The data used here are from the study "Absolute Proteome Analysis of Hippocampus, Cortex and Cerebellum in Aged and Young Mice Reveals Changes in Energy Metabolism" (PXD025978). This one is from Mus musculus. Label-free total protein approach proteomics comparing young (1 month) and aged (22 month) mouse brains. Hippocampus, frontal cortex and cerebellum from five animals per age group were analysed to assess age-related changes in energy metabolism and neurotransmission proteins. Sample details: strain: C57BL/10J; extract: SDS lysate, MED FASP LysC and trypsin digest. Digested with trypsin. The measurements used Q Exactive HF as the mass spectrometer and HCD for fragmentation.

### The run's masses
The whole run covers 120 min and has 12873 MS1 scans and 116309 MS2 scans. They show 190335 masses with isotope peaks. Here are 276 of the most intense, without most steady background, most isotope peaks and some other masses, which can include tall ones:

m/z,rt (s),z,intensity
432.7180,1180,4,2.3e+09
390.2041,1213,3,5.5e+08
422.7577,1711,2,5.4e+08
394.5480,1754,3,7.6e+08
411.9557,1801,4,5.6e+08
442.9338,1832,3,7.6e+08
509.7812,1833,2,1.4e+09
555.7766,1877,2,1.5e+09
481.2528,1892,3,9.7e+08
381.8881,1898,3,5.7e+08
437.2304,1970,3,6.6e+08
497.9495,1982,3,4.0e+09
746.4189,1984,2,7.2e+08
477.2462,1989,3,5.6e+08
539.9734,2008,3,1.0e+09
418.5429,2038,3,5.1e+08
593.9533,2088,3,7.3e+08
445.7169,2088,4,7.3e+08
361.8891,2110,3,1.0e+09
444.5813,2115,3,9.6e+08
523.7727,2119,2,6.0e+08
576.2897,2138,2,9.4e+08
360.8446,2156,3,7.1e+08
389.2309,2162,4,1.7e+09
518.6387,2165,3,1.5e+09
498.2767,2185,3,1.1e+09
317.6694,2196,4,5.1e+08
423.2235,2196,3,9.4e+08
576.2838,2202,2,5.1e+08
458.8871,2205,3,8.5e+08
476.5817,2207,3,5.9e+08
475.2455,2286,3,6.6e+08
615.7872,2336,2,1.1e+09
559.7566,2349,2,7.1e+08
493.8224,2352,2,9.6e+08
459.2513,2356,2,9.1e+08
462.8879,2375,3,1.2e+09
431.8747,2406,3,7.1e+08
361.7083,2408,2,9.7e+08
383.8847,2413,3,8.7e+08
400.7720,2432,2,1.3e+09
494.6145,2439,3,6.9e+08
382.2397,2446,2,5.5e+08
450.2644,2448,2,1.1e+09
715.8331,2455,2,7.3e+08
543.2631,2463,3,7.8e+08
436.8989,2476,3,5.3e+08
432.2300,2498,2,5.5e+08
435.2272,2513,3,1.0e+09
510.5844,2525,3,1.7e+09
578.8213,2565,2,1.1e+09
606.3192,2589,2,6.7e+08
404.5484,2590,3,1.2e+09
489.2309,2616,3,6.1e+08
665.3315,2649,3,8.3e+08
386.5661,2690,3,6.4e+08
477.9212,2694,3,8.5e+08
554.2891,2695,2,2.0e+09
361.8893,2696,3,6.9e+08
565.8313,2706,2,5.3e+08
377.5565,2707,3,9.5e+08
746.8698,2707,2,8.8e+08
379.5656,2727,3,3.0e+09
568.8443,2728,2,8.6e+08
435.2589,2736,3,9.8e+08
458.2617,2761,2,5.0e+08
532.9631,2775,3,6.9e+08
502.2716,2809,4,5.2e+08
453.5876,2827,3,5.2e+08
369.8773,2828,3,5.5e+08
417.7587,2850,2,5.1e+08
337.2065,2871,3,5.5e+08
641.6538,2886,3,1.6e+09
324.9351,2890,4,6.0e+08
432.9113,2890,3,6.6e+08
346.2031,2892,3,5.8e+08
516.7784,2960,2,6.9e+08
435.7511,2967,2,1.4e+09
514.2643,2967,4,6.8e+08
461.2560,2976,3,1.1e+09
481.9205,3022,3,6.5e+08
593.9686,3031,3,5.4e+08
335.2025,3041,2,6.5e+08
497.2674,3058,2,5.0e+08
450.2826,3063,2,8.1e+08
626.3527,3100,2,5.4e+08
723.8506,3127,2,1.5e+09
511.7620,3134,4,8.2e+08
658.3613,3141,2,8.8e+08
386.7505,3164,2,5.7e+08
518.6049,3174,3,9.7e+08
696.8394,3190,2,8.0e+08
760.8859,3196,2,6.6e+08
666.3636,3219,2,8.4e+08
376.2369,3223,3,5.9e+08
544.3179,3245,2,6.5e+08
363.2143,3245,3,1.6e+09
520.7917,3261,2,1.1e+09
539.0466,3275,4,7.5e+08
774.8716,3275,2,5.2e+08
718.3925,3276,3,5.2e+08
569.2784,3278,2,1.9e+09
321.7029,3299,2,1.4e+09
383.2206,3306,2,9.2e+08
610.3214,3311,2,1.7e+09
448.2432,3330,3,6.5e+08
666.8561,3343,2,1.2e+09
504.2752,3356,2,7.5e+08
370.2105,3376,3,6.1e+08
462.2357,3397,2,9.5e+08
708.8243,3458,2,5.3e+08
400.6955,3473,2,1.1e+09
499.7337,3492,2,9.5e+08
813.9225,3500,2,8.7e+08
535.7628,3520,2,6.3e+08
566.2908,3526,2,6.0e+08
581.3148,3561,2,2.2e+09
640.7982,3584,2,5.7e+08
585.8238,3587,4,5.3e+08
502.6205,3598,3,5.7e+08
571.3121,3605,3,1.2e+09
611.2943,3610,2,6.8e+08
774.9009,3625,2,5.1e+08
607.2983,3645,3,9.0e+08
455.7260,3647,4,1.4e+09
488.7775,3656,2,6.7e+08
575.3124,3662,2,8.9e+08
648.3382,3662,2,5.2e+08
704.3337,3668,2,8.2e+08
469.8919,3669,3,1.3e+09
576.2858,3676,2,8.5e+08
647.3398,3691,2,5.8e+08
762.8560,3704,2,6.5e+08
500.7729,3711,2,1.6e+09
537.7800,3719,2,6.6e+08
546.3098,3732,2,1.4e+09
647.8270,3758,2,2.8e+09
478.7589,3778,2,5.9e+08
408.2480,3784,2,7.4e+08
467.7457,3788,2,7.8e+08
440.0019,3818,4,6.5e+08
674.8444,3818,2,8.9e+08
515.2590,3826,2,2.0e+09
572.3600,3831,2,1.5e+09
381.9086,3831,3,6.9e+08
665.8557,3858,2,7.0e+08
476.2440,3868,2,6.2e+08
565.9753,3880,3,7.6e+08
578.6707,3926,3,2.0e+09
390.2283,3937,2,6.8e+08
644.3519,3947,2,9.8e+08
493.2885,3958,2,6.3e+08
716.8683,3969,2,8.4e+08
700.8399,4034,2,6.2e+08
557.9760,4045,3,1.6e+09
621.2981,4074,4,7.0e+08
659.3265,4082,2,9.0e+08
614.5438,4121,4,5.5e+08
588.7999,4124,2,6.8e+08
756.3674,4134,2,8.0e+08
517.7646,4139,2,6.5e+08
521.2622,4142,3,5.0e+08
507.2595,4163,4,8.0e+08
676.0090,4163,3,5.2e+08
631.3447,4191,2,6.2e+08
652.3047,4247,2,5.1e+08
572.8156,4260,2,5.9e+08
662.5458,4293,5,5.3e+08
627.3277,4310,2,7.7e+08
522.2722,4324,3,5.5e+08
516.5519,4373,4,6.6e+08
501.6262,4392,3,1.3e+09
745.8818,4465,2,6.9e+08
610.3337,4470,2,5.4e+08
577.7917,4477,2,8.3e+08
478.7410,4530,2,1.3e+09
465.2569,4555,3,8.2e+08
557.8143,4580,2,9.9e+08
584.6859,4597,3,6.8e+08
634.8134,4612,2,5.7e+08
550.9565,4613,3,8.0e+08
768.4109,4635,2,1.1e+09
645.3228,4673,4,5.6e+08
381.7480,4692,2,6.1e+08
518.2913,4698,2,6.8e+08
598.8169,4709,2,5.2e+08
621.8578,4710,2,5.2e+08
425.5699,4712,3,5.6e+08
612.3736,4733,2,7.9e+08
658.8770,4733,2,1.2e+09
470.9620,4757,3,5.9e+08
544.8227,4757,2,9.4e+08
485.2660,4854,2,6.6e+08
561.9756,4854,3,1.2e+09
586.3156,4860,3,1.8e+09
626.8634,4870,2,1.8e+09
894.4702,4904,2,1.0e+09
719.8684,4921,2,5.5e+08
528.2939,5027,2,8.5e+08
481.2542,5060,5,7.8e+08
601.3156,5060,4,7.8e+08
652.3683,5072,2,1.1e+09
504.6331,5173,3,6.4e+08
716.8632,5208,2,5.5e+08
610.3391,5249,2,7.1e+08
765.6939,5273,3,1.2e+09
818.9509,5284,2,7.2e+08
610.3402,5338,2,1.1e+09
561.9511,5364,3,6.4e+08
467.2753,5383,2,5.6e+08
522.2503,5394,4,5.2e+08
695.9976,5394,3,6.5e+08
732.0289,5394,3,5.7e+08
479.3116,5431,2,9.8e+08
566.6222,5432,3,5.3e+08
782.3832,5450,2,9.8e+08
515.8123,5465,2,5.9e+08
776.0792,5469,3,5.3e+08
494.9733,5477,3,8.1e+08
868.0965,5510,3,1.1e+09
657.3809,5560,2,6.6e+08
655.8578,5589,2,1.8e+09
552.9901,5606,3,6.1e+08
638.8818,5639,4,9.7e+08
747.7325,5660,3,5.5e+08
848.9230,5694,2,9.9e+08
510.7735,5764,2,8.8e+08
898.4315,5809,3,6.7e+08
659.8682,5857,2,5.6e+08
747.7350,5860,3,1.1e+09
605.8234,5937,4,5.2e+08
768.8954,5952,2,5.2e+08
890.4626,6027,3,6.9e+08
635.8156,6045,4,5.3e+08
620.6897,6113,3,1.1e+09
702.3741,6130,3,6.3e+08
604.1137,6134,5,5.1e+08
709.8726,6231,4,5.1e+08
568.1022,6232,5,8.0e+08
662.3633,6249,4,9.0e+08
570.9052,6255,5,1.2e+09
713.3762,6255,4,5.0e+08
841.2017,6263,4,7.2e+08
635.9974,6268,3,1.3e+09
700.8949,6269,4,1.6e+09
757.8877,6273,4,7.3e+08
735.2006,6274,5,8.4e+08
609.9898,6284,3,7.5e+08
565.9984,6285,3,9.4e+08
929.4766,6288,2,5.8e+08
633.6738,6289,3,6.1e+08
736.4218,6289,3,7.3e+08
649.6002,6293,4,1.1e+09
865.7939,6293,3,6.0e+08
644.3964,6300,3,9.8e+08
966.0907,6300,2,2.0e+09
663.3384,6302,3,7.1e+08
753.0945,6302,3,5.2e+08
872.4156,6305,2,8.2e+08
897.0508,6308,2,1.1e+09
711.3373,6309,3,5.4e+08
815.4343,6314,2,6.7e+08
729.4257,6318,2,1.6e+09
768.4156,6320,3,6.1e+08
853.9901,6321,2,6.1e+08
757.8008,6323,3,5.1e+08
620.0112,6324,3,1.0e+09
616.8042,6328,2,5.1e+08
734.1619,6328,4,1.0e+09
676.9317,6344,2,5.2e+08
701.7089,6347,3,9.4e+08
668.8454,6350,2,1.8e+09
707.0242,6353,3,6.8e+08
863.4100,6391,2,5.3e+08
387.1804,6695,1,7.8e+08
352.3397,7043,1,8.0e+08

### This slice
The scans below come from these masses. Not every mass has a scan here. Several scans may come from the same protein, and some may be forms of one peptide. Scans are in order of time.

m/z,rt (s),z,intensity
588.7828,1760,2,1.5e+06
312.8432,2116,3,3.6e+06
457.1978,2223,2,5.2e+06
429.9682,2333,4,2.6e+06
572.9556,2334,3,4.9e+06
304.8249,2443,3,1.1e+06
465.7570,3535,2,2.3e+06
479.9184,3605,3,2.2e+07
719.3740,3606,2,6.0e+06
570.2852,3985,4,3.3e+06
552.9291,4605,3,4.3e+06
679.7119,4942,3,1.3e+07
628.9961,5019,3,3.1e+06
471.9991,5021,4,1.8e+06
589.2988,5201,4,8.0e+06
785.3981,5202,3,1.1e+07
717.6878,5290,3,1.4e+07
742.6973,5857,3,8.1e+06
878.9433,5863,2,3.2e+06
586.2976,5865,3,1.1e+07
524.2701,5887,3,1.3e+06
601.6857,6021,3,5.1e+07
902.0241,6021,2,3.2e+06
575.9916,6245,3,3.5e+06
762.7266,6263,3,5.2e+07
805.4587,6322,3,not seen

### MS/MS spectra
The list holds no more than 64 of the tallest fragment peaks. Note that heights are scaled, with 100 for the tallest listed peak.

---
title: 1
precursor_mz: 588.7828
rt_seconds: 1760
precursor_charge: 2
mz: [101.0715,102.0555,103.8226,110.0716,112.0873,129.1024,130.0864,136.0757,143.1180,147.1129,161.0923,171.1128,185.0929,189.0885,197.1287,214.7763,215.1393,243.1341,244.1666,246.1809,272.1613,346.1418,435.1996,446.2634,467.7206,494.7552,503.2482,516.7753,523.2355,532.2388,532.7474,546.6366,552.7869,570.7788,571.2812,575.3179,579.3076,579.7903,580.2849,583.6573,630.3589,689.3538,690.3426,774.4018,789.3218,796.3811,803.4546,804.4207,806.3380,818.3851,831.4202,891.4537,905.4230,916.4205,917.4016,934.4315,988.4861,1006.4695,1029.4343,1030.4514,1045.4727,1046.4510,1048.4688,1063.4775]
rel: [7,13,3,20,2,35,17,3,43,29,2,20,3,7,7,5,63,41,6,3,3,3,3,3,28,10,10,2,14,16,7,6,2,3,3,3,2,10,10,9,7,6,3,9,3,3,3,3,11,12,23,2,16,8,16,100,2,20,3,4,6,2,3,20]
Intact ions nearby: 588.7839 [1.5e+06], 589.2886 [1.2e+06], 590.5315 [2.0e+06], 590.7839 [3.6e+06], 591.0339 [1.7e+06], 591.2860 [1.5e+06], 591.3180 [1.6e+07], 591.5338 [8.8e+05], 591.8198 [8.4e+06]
What each peak is:
immonium E: 102.0555
immonium R-NH3: 112.0873
y1-H2O+: 129.1024
y1-NH3+: 130.0864
y1+: 147.1129
a2+: 215.1393
b2+: 243.1341
b3+: 346.1418
y9++: 467.7206
y10-H2O++: 523.2355
y10++: 532.2388
y7+: 774.4018
y8+: 831.4202
b9+: 916.4205
y9-NH3+: 917.4016
y9+: 934.4315
b10+: 1030.4514
y10-H2O+: 1045.4727
y10-NH3+: 1046.4510
y10+: 1063.4775
Hits:
1) LECGGGRWGNK: high, 99%

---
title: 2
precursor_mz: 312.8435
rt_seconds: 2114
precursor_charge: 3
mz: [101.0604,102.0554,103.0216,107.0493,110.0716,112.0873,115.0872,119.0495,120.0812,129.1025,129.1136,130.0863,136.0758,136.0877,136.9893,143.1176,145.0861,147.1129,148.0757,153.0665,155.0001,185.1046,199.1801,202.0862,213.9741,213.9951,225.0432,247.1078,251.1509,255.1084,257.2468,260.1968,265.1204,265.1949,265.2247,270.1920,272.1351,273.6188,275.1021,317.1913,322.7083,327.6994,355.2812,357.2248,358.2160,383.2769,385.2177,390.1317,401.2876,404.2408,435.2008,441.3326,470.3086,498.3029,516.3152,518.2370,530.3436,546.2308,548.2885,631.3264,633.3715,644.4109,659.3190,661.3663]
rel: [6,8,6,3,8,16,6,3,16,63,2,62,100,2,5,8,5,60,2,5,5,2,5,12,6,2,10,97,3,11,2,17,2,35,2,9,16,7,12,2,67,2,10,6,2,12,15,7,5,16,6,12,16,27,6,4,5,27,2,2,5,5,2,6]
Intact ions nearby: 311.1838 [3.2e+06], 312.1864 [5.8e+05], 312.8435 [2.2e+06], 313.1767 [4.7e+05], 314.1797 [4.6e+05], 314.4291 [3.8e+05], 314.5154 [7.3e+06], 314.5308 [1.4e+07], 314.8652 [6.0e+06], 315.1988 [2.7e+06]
What each peak is:
a1+: 102.0554
immonium R-NH3: 112.0873
y1-H2O+: 129.1025
immonium R: 129.1136
y1-NH3+: 130.0863
immonium Y: 136.0758
y1+: 147.1129
y2+: 260.1968
a2+: 265.1204
y4++: 265.1949
int RL: 270.1920
int DR: 272.1351
b4-H2O++: 273.6188
b2-H2O+: 275.1021
y5++: 322.7083
int RLL: 383.2769
int DRL: 385.2177
b3-H2O+: 390.1317
y6++: 404.2408
int YDR: 435.2008
int DRLL: 498.3029
b4-H2O+: 546.2308
y5+: 644.4109
b5-H2O+: 659.3190
Hits:
1) EYDRLLK: high, 99%

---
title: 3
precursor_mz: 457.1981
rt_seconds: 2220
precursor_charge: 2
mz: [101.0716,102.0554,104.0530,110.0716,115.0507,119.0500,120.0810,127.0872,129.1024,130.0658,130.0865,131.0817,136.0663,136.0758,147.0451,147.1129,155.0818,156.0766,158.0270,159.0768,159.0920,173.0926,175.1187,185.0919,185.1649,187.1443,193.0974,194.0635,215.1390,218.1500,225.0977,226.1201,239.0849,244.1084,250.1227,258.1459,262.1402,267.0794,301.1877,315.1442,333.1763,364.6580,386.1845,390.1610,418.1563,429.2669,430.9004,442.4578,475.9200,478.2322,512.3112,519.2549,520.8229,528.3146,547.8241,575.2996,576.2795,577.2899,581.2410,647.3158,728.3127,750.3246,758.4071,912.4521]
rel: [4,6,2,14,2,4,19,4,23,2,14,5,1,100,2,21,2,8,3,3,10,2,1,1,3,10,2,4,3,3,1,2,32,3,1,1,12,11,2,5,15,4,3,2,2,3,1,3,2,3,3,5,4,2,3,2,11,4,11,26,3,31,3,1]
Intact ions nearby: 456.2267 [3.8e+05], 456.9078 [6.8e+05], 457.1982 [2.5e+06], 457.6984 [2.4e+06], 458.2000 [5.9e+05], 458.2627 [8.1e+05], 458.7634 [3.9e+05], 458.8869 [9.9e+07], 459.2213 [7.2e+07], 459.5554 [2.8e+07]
What each peak is:
y1-H2O+: 129.1024
y1-NH3+: 130.0865
immonium Y: 136.0758
y1+: 147.1129
immonium W: 159.0920
a2+: 239.0849
int GW: 244.1084
y2+: 262.1402
b2+: 267.0794
int AGW: 315.1442
y3+: 333.1763
int AGWA: 386.1845
int CAGW: 418.1563
y4+: 519.2549
y5+: 576.2795
y6+: 647.3158
y7+: 750.3246
Hits:
1) YCAGWADK: high, 99%

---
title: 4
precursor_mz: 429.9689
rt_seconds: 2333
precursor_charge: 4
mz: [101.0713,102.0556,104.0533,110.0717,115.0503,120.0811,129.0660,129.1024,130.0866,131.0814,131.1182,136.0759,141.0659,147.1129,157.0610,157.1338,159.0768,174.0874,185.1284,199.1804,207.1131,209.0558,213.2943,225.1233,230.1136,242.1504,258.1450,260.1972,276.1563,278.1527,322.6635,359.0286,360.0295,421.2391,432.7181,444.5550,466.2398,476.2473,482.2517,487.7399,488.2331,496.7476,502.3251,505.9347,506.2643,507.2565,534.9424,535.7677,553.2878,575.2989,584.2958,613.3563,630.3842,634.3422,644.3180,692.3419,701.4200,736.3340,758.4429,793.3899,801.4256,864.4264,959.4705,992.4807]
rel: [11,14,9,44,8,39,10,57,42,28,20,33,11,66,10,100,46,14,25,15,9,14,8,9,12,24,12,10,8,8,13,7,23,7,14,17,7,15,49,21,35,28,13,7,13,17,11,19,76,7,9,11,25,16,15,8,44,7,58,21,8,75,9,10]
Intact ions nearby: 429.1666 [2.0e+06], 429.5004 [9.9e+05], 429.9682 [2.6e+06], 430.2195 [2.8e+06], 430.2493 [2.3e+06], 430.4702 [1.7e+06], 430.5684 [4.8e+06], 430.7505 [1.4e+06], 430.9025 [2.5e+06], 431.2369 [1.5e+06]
What each peak is:
immonium Q: 101.0713
immonium E: 102.0556
immonium M: 104.0533
immonium H: 110.0717
immonium F: 120.0811
y1-H2O+: 129.1024
y1-NH3+: 130.0866
y1+: 147.1129
a2+: 174.0874
y2+: 278.1527
y5++: 322.6635
y11+++: 444.5550
y12+++: 482.2517
y13+++: 505.9347
y13+++ M+1: 506.2643
y4+: 507.2565
y14+++: 534.9424
y5+: 644.3180
y14-NH3++: 793.3899
Hits:
1) NSAIRPSAFEHTQMK: high, 99%

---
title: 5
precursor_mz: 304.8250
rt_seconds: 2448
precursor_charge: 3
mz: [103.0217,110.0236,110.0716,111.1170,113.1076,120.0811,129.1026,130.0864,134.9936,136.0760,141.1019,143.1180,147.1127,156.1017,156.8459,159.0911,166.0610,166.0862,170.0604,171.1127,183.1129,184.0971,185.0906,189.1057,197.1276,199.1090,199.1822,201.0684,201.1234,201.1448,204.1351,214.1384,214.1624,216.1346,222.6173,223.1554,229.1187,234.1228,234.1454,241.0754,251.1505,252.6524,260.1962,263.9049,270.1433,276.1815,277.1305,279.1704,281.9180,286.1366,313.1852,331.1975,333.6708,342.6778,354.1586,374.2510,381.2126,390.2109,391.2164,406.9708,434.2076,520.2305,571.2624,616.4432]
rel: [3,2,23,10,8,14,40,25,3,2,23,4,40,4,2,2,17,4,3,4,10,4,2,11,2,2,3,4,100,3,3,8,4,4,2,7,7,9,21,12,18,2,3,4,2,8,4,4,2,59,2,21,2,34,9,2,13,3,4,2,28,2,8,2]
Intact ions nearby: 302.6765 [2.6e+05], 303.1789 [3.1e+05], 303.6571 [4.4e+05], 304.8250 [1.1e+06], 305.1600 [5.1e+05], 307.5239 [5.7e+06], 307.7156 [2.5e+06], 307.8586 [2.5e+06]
What each peak is:
immonium H: 110.0716
y1-H2O+: 129.1026
y1-NH3+: 130.0864
y1+: 147.1127
int PS: 185.0906
int CP: 201.0684
a2+: 201.1234
y2-H2O+: 216.1346
int LH-CO: 223.1554
b2+: 229.1187
y2+: 234.1454
int HC: 241.0754
int LH: 251.1505
y5-H2O++: 277.1305
y5++: 286.1366
y3-H2O+: 313.1852
y3+: 331.1975
y6-H2O++: 333.6708
y6++: 342.6778
int LHC: 354.1586
y7-H2O++: 390.2109
y4+: 434.2076
y5+: 571.2624
Hits:
1) DLLHCPSK: high, 99%

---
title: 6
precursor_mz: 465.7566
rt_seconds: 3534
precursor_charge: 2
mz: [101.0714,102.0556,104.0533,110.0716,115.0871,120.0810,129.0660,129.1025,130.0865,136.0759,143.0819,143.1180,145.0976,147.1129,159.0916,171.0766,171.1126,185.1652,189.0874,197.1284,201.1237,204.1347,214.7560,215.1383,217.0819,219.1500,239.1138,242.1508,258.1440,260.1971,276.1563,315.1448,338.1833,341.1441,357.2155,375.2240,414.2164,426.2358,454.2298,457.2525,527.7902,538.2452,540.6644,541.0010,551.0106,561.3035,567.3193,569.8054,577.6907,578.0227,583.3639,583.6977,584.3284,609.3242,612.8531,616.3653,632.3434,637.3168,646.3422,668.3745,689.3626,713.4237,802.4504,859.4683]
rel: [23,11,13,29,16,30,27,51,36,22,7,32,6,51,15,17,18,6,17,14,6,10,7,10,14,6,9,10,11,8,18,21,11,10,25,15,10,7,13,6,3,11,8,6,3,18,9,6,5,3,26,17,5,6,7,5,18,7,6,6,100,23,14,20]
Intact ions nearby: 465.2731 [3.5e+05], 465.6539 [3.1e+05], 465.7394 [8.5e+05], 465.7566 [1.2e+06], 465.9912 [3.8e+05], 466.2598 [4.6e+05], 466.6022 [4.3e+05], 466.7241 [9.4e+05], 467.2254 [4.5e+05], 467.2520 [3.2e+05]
What each peak is: nothing assigned
Hits: unassigned

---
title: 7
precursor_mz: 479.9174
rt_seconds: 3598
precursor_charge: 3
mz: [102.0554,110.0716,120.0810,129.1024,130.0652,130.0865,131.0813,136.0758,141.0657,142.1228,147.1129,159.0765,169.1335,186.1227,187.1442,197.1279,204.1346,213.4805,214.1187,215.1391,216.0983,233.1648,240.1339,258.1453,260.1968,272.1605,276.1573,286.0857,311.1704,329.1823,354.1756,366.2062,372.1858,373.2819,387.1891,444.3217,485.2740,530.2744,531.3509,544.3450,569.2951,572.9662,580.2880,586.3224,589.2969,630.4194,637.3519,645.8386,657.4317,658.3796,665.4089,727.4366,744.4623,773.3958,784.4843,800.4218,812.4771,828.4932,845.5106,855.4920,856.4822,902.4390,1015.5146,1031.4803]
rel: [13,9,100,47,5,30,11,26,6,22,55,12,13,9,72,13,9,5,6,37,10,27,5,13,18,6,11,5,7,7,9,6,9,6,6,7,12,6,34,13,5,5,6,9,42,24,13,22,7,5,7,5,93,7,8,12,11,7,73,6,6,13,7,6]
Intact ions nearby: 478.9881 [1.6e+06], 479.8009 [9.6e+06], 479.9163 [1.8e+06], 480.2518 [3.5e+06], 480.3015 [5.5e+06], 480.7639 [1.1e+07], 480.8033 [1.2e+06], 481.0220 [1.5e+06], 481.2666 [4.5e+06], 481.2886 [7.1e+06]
What each peak is:
immonium E: 102.0554
immonium F: 120.0810
y1-H2O+: 129.1024
y1-NH3+: 130.0865
y1+: 147.1129
a2+: 233.1648
y2-H2O+: 258.1453
y2+: 276.1573
b3-H2O+: 372.1858
y3-H2O+: 387.1891
y9-H2O++: 580.2880
y9++: 589.2969
y10++: 645.8386
b7-H2O+: 902.4390
Hits:
1) FIERWSTLEEK: fairly high, 90%

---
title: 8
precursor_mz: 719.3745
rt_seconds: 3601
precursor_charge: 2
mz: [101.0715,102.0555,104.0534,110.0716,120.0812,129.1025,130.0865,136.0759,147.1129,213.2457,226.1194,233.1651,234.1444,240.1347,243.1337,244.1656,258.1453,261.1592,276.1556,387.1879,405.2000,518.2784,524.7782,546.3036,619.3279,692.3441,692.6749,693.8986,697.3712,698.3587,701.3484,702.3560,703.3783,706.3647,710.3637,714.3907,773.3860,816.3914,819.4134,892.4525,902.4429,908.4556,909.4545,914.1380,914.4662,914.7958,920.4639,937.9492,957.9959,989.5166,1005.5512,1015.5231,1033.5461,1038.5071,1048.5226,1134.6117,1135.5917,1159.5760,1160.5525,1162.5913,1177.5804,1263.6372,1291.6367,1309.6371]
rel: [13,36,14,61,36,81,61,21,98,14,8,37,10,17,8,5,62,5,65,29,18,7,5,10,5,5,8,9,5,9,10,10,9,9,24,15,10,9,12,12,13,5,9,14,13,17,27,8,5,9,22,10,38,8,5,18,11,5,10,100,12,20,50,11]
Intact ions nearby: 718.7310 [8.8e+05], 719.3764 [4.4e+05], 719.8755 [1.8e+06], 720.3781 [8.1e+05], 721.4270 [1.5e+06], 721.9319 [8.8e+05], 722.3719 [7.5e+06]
What each peak is:
immonium E: 102.0555
immonium F: 120.0812
y1-H2O+: 129.1025
y1-NH3+: 130.0865
y1+: 147.1129
a2+: 233.1651
int IE: 243.1337
y2-H2O+: 258.1453
b2+: 261.1592
y2+: 276.1556
y3-H2O+: 387.1879
y3+: 405.2000
y4+: 518.2784
y8++: 524.7782
b4+: 546.3036
y5+: 619.3279
y6+: 706.3647
precursor-H2O++: 710.3637
b6+: 819.4134
y7+: 892.4525
b7-H2O+: 902.4429
b7+: 920.4639
a8+: 1005.5512
b8-H2O+: 1015.5231
b8+: 1033.5461
y8+: 1048.5226
y9-H2O+: 1159.5760
y9-NH3+: 1160.5525
b9+: 1162.5913
y9+: 1177.5804
a10+: 1263.6372
b10+: 1291.6367
Hits:
1) FIERWSTLEEK: high, 99%

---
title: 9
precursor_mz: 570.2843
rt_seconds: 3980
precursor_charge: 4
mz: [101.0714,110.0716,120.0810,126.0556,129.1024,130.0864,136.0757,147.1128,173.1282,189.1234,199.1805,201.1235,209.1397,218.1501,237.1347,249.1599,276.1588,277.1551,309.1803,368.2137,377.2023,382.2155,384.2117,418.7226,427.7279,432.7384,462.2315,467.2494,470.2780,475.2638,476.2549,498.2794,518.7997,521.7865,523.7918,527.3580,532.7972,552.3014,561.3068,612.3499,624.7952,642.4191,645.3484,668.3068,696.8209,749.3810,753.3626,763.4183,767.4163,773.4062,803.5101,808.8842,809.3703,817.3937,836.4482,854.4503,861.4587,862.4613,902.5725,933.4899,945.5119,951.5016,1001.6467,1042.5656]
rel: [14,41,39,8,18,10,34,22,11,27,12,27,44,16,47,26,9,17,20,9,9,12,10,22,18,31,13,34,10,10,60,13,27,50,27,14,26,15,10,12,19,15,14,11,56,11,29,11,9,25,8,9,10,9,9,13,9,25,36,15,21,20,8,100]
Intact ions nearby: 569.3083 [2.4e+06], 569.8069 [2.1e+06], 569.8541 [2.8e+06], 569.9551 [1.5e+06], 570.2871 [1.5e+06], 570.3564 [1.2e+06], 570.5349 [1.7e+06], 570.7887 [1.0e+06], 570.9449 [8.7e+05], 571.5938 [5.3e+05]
What each peak is:
immonium Q: 101.0714
immonium F: 120.0810
y4+: 462.2315
b5+: 498.2794
y10++: 624.7952
b6+: 645.3484
y11++: 668.3068
y12++: 696.8209
y13++: 753.3626
b7+: 773.4062
y14-NH3++: 808.8842
y14++: 817.3937
Hits:
1) AARQAFQIGSPWRTMDASER: fairly high, 90%
Likely also present: HVVLYPLVAK [z=2] - y1+ 147.1128, y2+ 218.1501, b2+ 237.1347, y5+ 527.3580, b5+ 612.3499, y8+ 902.5725, y9+ 1001.6467

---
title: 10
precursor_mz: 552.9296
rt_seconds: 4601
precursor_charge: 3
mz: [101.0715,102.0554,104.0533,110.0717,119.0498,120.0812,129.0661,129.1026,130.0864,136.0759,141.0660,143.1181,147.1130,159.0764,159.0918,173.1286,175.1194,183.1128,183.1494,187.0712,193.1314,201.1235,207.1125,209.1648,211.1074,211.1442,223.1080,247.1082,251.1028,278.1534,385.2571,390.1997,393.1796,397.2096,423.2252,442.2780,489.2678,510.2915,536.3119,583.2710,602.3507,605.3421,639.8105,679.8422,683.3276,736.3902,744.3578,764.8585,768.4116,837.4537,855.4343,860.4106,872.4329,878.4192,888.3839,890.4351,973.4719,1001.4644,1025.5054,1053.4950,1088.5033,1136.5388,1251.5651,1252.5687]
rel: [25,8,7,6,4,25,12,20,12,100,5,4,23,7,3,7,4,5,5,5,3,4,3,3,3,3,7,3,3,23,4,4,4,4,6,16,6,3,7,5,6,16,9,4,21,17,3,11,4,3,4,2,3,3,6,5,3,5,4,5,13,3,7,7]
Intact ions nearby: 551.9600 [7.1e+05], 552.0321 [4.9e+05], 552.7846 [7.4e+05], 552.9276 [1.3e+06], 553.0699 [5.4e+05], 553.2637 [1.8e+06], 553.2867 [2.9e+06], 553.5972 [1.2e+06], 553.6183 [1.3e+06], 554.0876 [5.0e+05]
What each peak is:
a2+: 101.0715
immonium M: 104.0533
b2+: 129.0661
y1-H2O+: 129.1026
y1-NH3+: 130.0864
immonium Y: 136.0759
y1+: 147.1130
immonium W: 159.0918
int SL-CO: 173.1286
int SL-H2O: 183.1128
int SL: 201.1235
int YS-CO: 223.1080
int YS: 251.1028
y2+: 278.1534
y3+: 393.1796
y9++: 583.2710
y10++: 639.8105
y11++: 683.3276
y12++: 764.8585
Hits:
1) GAYSLSIRDWDDMK: high, 99%

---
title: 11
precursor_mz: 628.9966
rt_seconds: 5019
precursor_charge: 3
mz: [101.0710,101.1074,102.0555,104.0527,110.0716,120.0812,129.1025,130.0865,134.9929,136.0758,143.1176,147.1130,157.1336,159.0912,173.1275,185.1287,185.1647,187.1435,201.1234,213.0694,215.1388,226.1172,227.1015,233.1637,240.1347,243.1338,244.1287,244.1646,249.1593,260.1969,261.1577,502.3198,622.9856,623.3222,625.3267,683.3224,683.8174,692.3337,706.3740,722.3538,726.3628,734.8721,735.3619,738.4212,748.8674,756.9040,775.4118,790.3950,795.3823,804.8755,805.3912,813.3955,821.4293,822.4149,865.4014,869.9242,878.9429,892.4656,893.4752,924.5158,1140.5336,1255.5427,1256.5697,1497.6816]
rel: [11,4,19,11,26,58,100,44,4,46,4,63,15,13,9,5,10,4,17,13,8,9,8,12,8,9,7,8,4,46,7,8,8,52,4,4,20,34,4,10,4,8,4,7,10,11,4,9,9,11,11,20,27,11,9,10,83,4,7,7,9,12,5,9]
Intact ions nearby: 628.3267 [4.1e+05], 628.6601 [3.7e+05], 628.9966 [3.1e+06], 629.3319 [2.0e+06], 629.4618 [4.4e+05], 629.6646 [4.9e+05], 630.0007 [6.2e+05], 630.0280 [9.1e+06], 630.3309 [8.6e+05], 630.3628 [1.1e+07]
What each peak is:
immonium Q: 101.0710
a1+: 101.1074
immonium E: 102.0555
immonium F: 120.0812
y1-H2O+: 129.1025
y1-NH3+: 130.0865
immonium Y: 136.0758
y1+: 147.1130
int SL-CO: 173.1275
int SL: 201.1234
int LE-CO: 215.1388
b2-H2O+: 226.1172
b2-NH3+: 227.1015
int LF-CO: 233.1637
int LE: 243.1338
b2+: 244.1287
y2+: 260.1969
int LF: 261.1577
y4+: 502.3198
precursor-H2O+++: 622.9856
precursor-NH3+++: 623.3222
b11-H2O++: 683.3224
b11-NH3++: 683.8174
b11++: 692.3337
y11++: 706.3740
b12++: 748.8674
y12++: 756.9040
b13-NH3++: 804.8755
b13++: 813.3955
y13++: 821.4293
b14++: 869.9242
y14++: 878.9429
y7+: 892.4656
Hits:
1) KDETYRSLFQDLELK: high, 99%

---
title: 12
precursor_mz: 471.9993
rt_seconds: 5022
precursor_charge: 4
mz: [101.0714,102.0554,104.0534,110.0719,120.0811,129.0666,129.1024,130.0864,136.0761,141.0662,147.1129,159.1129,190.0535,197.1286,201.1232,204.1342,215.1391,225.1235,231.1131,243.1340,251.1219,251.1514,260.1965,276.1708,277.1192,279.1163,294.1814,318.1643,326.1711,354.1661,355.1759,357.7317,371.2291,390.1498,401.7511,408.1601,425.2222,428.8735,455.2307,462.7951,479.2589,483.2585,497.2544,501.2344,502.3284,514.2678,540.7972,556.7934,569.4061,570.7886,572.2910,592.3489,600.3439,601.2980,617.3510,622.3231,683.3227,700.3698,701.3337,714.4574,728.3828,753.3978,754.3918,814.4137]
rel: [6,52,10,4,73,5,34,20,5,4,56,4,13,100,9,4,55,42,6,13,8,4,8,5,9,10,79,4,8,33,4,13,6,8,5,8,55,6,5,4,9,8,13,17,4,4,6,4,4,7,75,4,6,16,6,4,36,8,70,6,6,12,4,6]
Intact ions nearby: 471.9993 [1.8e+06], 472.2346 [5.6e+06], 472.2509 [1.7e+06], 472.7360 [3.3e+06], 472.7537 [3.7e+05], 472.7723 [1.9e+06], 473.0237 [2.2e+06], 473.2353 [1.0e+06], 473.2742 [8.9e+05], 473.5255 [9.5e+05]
The same neutral mass as scan 11, in a different charge state and at about the same time. The peaks in common include scan 11's y1+, y2+ and y4+.
What each peak is:
immonium Q: 101.0714
immonium E: 102.0554
immonium F: 120.0811
y1-H2O+: 129.1024
y1-NH3+: 130.0864
immonium Y: 136.0761
y1+: 147.1129
y2+: 260.1965
y3-H2O+: 371.2291
b8++: 497.2544
y4+: 502.3284
b9++: 570.7886
y5+: 617.3510
b11-H2O++: 683.3227
y6-NH3+: 728.3828
Hits:
1) KDETYRSLFQDLELK: fairly high, 90%

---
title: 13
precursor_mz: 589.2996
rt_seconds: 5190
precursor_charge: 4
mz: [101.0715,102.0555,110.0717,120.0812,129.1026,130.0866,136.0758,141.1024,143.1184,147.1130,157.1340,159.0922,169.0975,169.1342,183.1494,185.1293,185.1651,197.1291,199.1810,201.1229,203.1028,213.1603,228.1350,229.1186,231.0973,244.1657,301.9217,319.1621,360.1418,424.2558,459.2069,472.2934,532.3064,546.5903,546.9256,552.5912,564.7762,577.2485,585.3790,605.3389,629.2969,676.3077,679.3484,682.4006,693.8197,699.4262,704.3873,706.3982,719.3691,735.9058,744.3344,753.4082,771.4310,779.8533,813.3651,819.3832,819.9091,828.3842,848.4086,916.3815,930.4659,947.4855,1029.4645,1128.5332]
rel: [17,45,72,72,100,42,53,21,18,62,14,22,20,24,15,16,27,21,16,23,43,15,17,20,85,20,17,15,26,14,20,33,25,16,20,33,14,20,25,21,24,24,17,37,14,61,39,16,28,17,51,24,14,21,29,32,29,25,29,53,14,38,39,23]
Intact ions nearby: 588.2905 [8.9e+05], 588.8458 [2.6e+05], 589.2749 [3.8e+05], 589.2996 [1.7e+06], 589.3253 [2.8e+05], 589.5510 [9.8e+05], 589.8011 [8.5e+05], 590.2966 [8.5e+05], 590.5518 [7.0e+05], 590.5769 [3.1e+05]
What each peak is:
immonium E: 102.0555
immonium H: 110.0717
immonium F: 120.0812
y1-H2O+: 129.1026
y1-NH3+: 130.0866
int PA-CO: 141.1024
y1+: 147.1130
int PA: 169.0975
int PV-CO: 169.1342
int VL-CO: 185.1651
int PV: 197.1291
int EV-CO: 201.1229
int TE-CO: 203.1028
int VL: 213.1603
b4-NH3++: 228.1350
int EV: 229.1186
int TE: 231.0973
y3+: 319.1621
int TEE: 360.1418
int PVLN: 424.2558
int TEEV: 459.2069
b4+: 472.2934
y15+++: 552.5912
y10++: 564.7762
y5+: 577.2485
b5+: 585.3790
y11++: 629.2969
y6+: 676.3077
b18+++: 679.3484
b6-NH3+: 682.4006
y12++: 693.8197
b6+: 699.4262
y13++: 744.3344
y14++: 779.8533
y7+: 813.3651
y15-H2O++: 819.3832
y15++: 828.3842
y8+: 916.3815
y9+: 1029.4645
y10+: 1128.5332
Hits:
1) KFPVLNPATEEVICHVEEGDK: high, 99%

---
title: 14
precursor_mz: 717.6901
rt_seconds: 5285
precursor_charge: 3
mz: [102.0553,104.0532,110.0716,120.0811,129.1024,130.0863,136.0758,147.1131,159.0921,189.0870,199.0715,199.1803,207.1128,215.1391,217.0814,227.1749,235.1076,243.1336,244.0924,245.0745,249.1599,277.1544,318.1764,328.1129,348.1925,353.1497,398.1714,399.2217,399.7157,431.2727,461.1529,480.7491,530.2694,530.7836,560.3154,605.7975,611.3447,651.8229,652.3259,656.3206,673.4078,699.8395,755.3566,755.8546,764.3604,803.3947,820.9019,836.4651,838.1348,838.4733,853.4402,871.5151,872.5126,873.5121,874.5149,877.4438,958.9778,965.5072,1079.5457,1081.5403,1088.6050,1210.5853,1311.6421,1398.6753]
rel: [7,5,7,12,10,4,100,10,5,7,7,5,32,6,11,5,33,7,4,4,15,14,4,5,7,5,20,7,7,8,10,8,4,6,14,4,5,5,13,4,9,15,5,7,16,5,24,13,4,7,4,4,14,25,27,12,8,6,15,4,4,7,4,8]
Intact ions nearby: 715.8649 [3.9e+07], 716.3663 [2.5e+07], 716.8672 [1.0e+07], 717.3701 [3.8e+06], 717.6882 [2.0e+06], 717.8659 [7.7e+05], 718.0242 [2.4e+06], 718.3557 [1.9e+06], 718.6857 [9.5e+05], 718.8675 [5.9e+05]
What each peak is:
immonium E: 102.0553
immonium M: 104.0532
y1-H2O+: 129.1024
y1-NH3+: 130.0863
immonium Y: 136.0758
y1+: 147.1131
int ST: 189.0870
int ES-H2O: 199.0715
int LL-CO: 199.1803
a2+: 207.1128
int LE-CO: 215.1391
int ES: 217.0814
int LL: 227.1749
b2+: 235.1076
int LE: 243.1336
int NE: 244.0924
int YL-CO: 249.1599
int YL: 277.1544
int AYL: 348.1925
b3+: 398.1714
y3+: 431.2727
y4+: 560.3154
y9++: 605.7975
y10++: 656.3206
y11++: 699.8395
y12-H2O++: 755.3566
y12-NH3++: 755.8546
y12++: 764.3604
y13++: 820.9019
y6+: 836.4651
y14++: 877.4438
y15++: 958.9778
y7+: 965.5072
y8+: 1079.5457
y9+: 1210.5853
y10+: 1311.6421
y11+: 1398.6753
Hits:
1) YAYLLESTMNEYIEQRK: high, 99%

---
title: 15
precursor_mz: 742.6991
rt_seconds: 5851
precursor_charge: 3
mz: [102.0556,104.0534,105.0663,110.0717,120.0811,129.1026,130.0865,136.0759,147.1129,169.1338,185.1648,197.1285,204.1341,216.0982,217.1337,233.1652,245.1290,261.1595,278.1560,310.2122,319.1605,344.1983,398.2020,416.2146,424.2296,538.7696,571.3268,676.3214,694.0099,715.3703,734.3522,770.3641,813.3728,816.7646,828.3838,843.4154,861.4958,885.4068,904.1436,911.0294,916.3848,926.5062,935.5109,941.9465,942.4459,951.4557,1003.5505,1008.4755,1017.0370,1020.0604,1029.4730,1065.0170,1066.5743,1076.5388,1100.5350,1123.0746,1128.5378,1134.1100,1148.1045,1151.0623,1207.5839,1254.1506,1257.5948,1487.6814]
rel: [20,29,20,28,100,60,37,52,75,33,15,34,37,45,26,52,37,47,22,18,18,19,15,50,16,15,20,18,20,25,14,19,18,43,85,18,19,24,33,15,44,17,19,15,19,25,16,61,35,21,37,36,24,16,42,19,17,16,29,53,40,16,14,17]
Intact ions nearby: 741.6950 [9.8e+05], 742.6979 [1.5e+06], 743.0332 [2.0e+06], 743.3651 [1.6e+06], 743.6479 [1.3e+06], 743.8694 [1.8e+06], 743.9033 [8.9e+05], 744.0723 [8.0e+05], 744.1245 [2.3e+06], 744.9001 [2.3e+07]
Relative to scan 13, the neutral mass is about 128.09 Da lighter. Recurring here: scan 13's y1+, y3+, y6+, y7+, y8+, y9+, y10+ and y15++. Shifted by that mass: that scan's b4+ to 344.1983 (b3+ here), b6+ to 571.3268 (b5+ here).
What each peak is:
immonium E: 102.0556
immonium H: 110.0717
immonium F: 120.0811
y1-H2O+: 129.1026
y1-NH3+: 130.0865
y1+: 147.1129
a2+: 217.1337
b2+: 245.1290
int PVL: 310.2122
y3+: 319.1605
b3+: 344.1983
b5+: 571.3268
y6+: 676.3214
y7+: 813.3728
y15++: 828.3838
y16++: 885.4068
y8+: 916.3848
y17++: 941.9465
y17++ M+1: 942.4459
y9+: 1029.4730
y10+: 1128.5378
y11+: 1257.5948
y13+: 1487.6814
Hits:
1) FPVLNPATEEVICHVEEGDK: high, 99%

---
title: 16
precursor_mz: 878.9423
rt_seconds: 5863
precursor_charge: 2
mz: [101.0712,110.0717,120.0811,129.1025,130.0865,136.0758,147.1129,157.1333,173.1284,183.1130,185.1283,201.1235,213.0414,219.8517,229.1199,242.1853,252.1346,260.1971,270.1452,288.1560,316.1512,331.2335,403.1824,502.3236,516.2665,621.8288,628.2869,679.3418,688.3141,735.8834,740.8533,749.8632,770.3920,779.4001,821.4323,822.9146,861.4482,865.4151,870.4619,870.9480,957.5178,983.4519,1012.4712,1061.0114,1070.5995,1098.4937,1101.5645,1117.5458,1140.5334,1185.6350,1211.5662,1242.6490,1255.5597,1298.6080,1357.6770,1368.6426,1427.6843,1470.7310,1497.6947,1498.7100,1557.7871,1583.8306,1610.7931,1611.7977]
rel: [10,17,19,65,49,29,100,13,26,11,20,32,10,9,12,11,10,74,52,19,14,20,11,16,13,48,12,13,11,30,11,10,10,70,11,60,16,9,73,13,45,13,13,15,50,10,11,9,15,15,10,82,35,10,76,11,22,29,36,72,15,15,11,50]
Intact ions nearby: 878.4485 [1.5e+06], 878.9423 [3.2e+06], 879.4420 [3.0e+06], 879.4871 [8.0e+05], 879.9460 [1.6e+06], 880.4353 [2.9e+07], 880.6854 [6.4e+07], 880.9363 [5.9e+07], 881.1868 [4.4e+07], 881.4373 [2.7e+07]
Relative to scan 11, this peptide measures about 128.10 Da lighter. The peaks in common include scan 11's y1+, y2+, y4+ and y13++. Moved by the same mass, divided by the ion's charge: scan 11's b11++ to 628.2869 (b10++ here).
What each peak is:
immonium Q: 101.0712
immonium F: 120.0811
y1-H2O+: 129.1025
y1-NH3+: 130.0865
immonium Y: 136.0758
y1+: 147.1129
y2-H2O+: 242.1853
y2+: 260.1971
y4+: 502.3236
b10++: 628.2869
y13++: 821.4323
b7+: 865.4151
b8+: 1012.4712
b9+: 1140.5334
b10+: 1255.5597
b11+: 1368.6426
b12+: 1497.6947
b13+: 1610.7931
Hits:
1) DETYRSLFQDLELK: high, 99%

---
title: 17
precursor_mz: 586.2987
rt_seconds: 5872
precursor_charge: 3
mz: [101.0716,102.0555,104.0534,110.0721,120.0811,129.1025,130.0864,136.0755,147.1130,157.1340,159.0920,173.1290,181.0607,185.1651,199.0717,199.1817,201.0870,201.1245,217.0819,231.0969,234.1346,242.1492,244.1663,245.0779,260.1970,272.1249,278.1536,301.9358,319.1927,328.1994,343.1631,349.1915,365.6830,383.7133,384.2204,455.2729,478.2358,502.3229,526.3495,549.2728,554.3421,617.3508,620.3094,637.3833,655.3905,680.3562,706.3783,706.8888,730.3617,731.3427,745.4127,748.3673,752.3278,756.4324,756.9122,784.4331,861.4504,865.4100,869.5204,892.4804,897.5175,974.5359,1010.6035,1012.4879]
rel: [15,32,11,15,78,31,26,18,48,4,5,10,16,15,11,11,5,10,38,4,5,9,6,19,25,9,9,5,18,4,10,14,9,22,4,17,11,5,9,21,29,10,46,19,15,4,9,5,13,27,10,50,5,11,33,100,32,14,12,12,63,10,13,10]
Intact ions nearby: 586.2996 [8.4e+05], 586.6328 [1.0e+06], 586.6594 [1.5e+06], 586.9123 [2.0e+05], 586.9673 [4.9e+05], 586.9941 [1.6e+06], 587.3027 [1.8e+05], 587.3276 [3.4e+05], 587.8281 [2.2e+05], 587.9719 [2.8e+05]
Same neutral mass as scan 16, in a different charge state and at about the same time. Shared peaks include that scan's b7+, b8+, y1+, y2+ and y4+.
What each peak is:
immonium Q: 101.0716
immonium E: 102.0555
immonium F: 120.0811
y1-H2O+: 129.1025
y1-NH3+: 130.0864
immonium Y: 136.0755
y1+: 147.1130
a2+: 217.0819
b2+: 245.0779
y2+: 260.1970
y4+: 502.3229
y5+: 617.3508
y11++: 706.3783
y6+: 745.4127
b6+: 752.3278
y12++: 756.9122
b7+: 865.4100
y7+: 892.4804
b8+: 1012.4879
Hits:
1) DETYRSLFQDLELK: high, 99%
Likely also present: RVAGAVTELIQAAEAMK [z=3] - y2+ 278.1536, y3+ 349.1915, b5+ 455.2729, y4+ 478.2358, y5+ 549.2728, b6+ 554.3421, y6+ 620.3094, b7+ 655.3905, y7+ 748.3673, b8+ 784.4331, y8+ 861.4504, b9+ 897.5175, y9+ 974.5359, b10+ 1010.6035

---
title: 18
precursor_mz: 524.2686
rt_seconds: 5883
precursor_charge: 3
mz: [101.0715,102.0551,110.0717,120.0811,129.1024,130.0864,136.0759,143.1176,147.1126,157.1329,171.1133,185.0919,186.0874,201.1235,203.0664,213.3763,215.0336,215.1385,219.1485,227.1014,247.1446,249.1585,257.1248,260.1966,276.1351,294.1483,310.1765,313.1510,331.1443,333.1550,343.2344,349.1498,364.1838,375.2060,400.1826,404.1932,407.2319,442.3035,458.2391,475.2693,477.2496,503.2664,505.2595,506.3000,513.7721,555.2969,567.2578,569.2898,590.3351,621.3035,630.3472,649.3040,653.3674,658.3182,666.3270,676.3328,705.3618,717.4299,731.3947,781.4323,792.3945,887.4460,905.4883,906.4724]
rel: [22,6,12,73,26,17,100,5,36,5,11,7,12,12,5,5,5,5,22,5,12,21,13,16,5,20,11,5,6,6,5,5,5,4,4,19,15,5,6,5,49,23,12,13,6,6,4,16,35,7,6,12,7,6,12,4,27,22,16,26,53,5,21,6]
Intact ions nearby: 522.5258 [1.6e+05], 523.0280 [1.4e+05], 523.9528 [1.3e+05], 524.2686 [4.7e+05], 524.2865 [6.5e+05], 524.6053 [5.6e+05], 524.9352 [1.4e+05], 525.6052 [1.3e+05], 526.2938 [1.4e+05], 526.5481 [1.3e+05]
What each peak is:
immonium F: 120.0811
y1-H2O+: 129.1024
y1-NH3+: 130.0864
immonium Y: 136.0759
int LG-CO: 143.1176
y1+: 147.1126
int LG: 171.1133
int AN: 186.0874
int LS: 201.1235
int SD: 203.0664
a2+: 219.1485
b2+: 247.1446
int ANA: 257.1248
y2+: 260.1966
int LGGC: 331.1443
int FAN: 333.1550
int NAY: 349.1498
int FANA: 404.1932
a5+: 475.2693
y5+: 477.2496
b5+: 503.2664
y6+: 590.3351
b6-NH3+: 649.3040
b6+: 666.3270
y7+: 705.3618
y8+: 792.3945
Hits:
1) VFANAYLSDLGGCIK: high, 99%
Likely also present: LYSPSQIGAFVLM(+15.99)K [z=3] - y2+ 294.1483, y3+ 407.2319, y4+ 506.3000, y5+ 653.3674, b6+ 676.3328, y7+ 781.4323

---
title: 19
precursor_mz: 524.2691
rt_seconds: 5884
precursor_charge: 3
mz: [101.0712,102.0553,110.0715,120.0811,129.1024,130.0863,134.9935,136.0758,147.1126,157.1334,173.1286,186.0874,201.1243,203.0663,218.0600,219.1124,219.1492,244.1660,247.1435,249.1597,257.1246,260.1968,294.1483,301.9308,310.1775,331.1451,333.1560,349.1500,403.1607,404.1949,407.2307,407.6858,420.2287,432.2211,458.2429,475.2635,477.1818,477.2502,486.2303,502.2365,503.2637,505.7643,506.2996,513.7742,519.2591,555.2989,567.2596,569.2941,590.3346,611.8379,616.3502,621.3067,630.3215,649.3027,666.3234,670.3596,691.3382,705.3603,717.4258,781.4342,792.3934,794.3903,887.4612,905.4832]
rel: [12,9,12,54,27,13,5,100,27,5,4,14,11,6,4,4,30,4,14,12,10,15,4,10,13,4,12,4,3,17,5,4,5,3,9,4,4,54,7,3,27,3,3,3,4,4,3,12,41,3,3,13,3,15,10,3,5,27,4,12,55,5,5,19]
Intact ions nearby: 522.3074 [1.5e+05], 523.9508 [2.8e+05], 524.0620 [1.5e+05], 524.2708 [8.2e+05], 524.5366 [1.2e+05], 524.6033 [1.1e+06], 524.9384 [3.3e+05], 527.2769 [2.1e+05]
The same precursor as scan 18 and at about the same time. Recurring here: that scan's b5+, b6+, y1+, y2+, y5+, y6+, y7+ and y8+.
What each peak is:
immonium F: 120.0811
y1-H2O+: 129.1024
y1-NH3+: 130.0863
immonium Y: 136.0758
y1+: 147.1126
int LS-CO: 173.1286
int AN: 186.0874
int LS: 201.1243
int SD: 203.0663
int GGC: 218.0600
int FA: 219.1124
a2+: 219.1492
b2+: 247.1435
int ANA: 257.1246
y2+: 260.1968
int LGGC: 331.1451
int FAN: 333.1560
int NAY: 349.1500
int FANA: 404.1949
y4+: 420.2287
b4+: 432.2211
a5+: 475.2635
y5+: 477.2502
b5-NH3+: 486.2303
b5+: 503.2637
y6+: 590.3346
b6-NH3+: 649.3027
b6+: 666.3234
y7+: 705.3603
y8+: 792.3934
y9-H2O+: 887.4612
y9+: 905.4832
Hits:
1) VFANAYLSDLGGCIK: high, 99%

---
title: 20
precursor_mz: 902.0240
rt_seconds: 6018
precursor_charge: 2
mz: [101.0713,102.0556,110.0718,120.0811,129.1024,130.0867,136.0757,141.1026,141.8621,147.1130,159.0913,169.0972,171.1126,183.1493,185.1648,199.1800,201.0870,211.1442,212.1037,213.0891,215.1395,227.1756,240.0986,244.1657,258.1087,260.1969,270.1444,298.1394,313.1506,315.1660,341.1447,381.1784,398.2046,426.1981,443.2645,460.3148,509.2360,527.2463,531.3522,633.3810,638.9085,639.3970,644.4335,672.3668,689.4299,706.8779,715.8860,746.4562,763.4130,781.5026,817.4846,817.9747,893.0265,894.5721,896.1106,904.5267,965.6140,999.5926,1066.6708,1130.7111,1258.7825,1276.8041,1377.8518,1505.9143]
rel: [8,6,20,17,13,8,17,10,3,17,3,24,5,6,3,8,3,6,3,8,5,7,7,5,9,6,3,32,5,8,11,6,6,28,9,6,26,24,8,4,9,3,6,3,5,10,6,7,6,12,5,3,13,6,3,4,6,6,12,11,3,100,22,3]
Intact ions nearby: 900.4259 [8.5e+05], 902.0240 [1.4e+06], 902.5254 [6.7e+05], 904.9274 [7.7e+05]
What each peak is:
immonium Q: 101.0713
immonium E: 102.0556
immonium H: 110.0718
y1-H2O+: 129.1024
y1-NH3+: 130.0867
a2+: 141.1026
y1+: 147.1130
b2+: 169.0972
int PL-CO: 183.1493
int LI-CO: 199.1800
int AE: 201.0870
int PL: 211.1442
int LT: 215.1395
int LI: 227.1756
int EQ-H2O: 240.0986
int EQ: 258.1087
y2+: 260.1969
a3+: 270.1444
b3+: 298.1394
a4+: 398.2046
b4+: 426.1981
y4+: 460.3148
b5-H2O+: 509.2360
b5+: 527.2463
y5+: 531.3522
y12++: 638.9085
y6+: 644.4335
b13++: 672.3668
y13++: 689.4299
b14-H2O++: 706.8779
b14++: 715.8860
b15-H2O++: 763.4130
y7+: 781.5026
y15++: 817.9747
precursor-H2O++: 893.0265
y8+: 894.5721
y9+: 965.6140
y10+: 1066.6708
y12-H2O+: 1258.7825
y12+: 1276.8041
y13+: 1377.8518
y14+: 1505.9143
Hits:
1) PAEQTPLTALHLASLIK: high, 99%

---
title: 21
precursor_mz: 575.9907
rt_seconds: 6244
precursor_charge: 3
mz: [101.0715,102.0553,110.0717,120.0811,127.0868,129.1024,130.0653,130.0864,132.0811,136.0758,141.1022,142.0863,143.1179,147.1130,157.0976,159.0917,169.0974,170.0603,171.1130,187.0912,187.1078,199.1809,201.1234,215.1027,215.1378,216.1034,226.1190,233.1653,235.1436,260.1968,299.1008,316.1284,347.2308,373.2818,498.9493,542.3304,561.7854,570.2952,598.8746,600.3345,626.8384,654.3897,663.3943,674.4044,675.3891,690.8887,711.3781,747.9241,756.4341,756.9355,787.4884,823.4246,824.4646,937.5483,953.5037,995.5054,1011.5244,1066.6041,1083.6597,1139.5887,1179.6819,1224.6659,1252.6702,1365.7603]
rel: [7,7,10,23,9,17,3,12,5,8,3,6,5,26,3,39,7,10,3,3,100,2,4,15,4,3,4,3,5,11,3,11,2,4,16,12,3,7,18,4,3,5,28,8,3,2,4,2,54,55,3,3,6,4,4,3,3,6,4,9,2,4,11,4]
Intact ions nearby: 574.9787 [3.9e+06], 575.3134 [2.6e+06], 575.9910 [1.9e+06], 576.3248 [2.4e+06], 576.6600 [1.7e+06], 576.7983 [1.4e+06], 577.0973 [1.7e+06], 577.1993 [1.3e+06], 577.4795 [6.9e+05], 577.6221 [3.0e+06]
What each peak is:
immonium Q: 101.0715
immonium E: 102.0553
y1-H2O+: 129.1024
y1-NH3+: 130.0864
y1+: 147.1130
immonium W: 159.0917
a2+: 187.1078
int SL: 201.1234
b2+: 215.1027
b2+ M+1: 216.1034
y2+: 260.1968
int WE: 316.1284
y3+: 373.2818
y9++: 542.3304
y10++: 598.8746
y11-H2O++: 654.3897
y11++: 663.3943
int PRESLQ: 711.3781
y12-NH3++: 747.9241
y12++: 756.4341
y12++ M+1: 756.9355
y9+: 1083.6597
Hits:
1) DVWEIPRESLQLIK: high, 99%

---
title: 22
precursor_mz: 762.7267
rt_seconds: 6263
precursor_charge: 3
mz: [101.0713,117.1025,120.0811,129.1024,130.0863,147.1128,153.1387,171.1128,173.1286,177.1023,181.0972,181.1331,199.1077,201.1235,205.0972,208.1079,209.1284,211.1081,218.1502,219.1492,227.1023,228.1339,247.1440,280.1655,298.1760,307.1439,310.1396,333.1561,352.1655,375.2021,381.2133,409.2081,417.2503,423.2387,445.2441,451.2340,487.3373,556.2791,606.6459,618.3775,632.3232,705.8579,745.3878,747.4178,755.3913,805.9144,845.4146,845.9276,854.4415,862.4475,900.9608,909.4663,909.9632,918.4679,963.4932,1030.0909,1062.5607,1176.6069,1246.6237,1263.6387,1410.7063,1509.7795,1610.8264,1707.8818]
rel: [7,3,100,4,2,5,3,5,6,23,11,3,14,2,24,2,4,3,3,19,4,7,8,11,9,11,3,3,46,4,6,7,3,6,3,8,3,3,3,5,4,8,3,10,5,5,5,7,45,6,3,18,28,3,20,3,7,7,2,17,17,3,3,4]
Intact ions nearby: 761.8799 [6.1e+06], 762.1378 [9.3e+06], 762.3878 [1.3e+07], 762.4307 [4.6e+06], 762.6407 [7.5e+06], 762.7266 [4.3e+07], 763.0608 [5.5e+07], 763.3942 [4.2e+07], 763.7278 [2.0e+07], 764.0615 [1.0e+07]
What each peak is:
immonium Q: 101.0713
immonium F: 120.0811
y1-H2O+: 129.1024
y1-NH3+: 130.0863
y1+: 147.1128
int PT-CO: 171.1128
a2+: 177.1023
int PT-H2O: 181.0972
int PT: 199.1077
y2-NH3+: 201.1235
b2+: 205.0972
y2+: 218.1502
int FV-CO: 219.1492
int VQ: 228.1339
int FV: 247.1440
int PTV-H2O: 280.1655
int PTV: 298.1760
b3+: 352.1655
int FVQ: 375.2021
a4+: 423.2387
int PTVF: 445.2441
b4+: 451.2340
y4+: 487.3373
y5+: 618.3775
y11++: 632.3232
y12++: 705.8579
y6+: 747.4178
y13++: 755.3913
y14++: 805.9144
y7-NH3+: 845.4146
y15-NH3++: 845.9276
y15++: 854.4415
y7+: 862.4475
y16-H2O++: 909.4663
y16-NH3++: 909.9632
y16++: 918.4679
y8+: 963.4932
y9+: 1062.5607
y10+: 1176.6069
y11+: 1263.6387
y12+: 1410.7063
y13+: 1509.7795
y14+: 1610.8264
y15+: 1707.8818
Hits:
1) GFFVQPTVFSNVTDEMRIAK: high, 99%

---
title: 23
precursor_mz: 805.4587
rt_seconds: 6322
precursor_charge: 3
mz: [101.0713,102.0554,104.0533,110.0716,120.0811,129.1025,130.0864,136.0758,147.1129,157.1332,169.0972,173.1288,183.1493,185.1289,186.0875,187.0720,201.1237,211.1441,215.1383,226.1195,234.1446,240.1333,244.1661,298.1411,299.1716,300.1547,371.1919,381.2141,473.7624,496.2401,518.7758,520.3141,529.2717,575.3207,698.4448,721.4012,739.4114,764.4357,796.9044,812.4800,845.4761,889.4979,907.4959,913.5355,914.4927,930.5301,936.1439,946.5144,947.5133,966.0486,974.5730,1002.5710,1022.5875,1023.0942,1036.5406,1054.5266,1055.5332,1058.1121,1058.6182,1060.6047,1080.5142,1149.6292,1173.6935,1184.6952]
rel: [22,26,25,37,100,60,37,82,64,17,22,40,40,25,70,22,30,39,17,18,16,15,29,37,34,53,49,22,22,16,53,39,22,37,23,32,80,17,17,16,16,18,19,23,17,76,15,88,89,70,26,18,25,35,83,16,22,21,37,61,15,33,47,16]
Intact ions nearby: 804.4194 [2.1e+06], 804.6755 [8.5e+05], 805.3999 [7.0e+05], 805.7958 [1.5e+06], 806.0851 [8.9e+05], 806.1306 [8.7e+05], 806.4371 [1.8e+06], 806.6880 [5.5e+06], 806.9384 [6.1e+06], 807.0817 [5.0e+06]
What each peak is:
immonium E: 102.0554
immonium F: 120.0811
y1-H2O+: 129.1025
y1-NH3+: 130.0864
y1+: 147.1129
b2+: 187.0720
y2+: 234.1446
b3+: 300.1547
b4+: 371.1919
y3+: 381.2141
y4+: 496.2401
b16-NH3++: 845.4761
y16++: 930.5301
y17++: 966.0486
y18++: 1022.5875
y18++ M+1: 1023.0942
y19++: 1058.1121
y19++ M+1: 1058.6182
Hits:
1) ADIAIAPLTITLVREEVIDFSK: fairly high, 90%

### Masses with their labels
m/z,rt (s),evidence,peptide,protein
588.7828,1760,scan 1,LECGGGRWGNK,Aldh1a1 (or a close relative)
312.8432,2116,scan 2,EYDRLLK,Bcap29
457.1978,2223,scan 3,YCAGWADK,Aldh1a1
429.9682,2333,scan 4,NSAIRPSAFEHTQMK,Bcap29
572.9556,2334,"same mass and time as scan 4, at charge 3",NSAIRPSAFEHTQMK,Bcap29
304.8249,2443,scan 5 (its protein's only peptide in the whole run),DLLHCPSK,Atg5 (rests on one peptide)
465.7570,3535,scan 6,unknown,-
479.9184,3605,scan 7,FIERWSTLEEK,Gria2
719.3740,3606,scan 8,FIERWSTLEEK,Gria2
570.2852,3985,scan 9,AARQAFQIGSPWRTMDASER,Aldh1a1 (or a close relative)
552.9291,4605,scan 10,GAYSLSIRDWDDMK,Fyn
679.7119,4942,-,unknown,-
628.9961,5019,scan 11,KDETYRSLFQDLELK,Gria2
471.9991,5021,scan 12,KDETYRSLFQDLELK,Gria2
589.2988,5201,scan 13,KFPVLNPATEEVICHVEEGDK,Aldh1a1 (or a close relative)
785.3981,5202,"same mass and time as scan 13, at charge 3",KFPVLNPATEEVICHVEEGDK,Aldh1a1 (or a close relative)
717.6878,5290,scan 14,YAYLLESTMNEYIEQRK,Gria2 (or a close relative)
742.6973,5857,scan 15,FPVLNPATEEVICHVEEGDK,Aldh1a1 (or a close relative)
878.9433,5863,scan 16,DETYRSLFQDLELK,Gria2
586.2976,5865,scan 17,DETYRSLFQDLELK,Gria2
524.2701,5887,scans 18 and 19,VFANAYLSDLGGCIK,Aldh1a1
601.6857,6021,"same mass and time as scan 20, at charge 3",PAEQTPLTALHLASLIK,Aldh1a1
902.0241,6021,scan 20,PAEQTPLTALHLASLIK,Aldh1a1
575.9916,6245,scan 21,DVWEIPRESLQLIK,Fyn
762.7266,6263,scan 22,GFFVQPTVFSNVTDEMRIAK,Aldh1a1 (or a close relative)
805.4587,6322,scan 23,ADIAIAPLTITLVREEVIDFSK,Gria2

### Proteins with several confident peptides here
- Scans 1, 3, 9, 13, 15, 18, 19, 20 and 22: 8 peptides of Aldehyde dehydrogenase 1A1 (Aldh1a1, P24549). These scans cover residues 37-57, 66-85, 114-128, 132-139, 194-210 and 368-398 of its 501 residues. 5 of the peptides could also come from a close relative.
- Scans 2 and 4: 2 peptides of B-cell receptor-associated protein 29 (Bcap29, Q61334). These scans cover residues 82-96 and 217-223 of its 240 residues.
- Scans 7, 8, 11, 12, 14, 16, 17 and 23: 5 peptides of Glutamate receptor 2 (Gria2, P23819). These scans cover residues 188-202, 273-283, 493-514 and 721-737 of its 883 residues. 1 of the peptides could also come from a close relative.
- Scans 10 and 21: 2 peptides of Tyrosine-protein kinase Fyn (Fyn, P39688). These scans cover residues 183-196 and 262-275 of its 537 residues.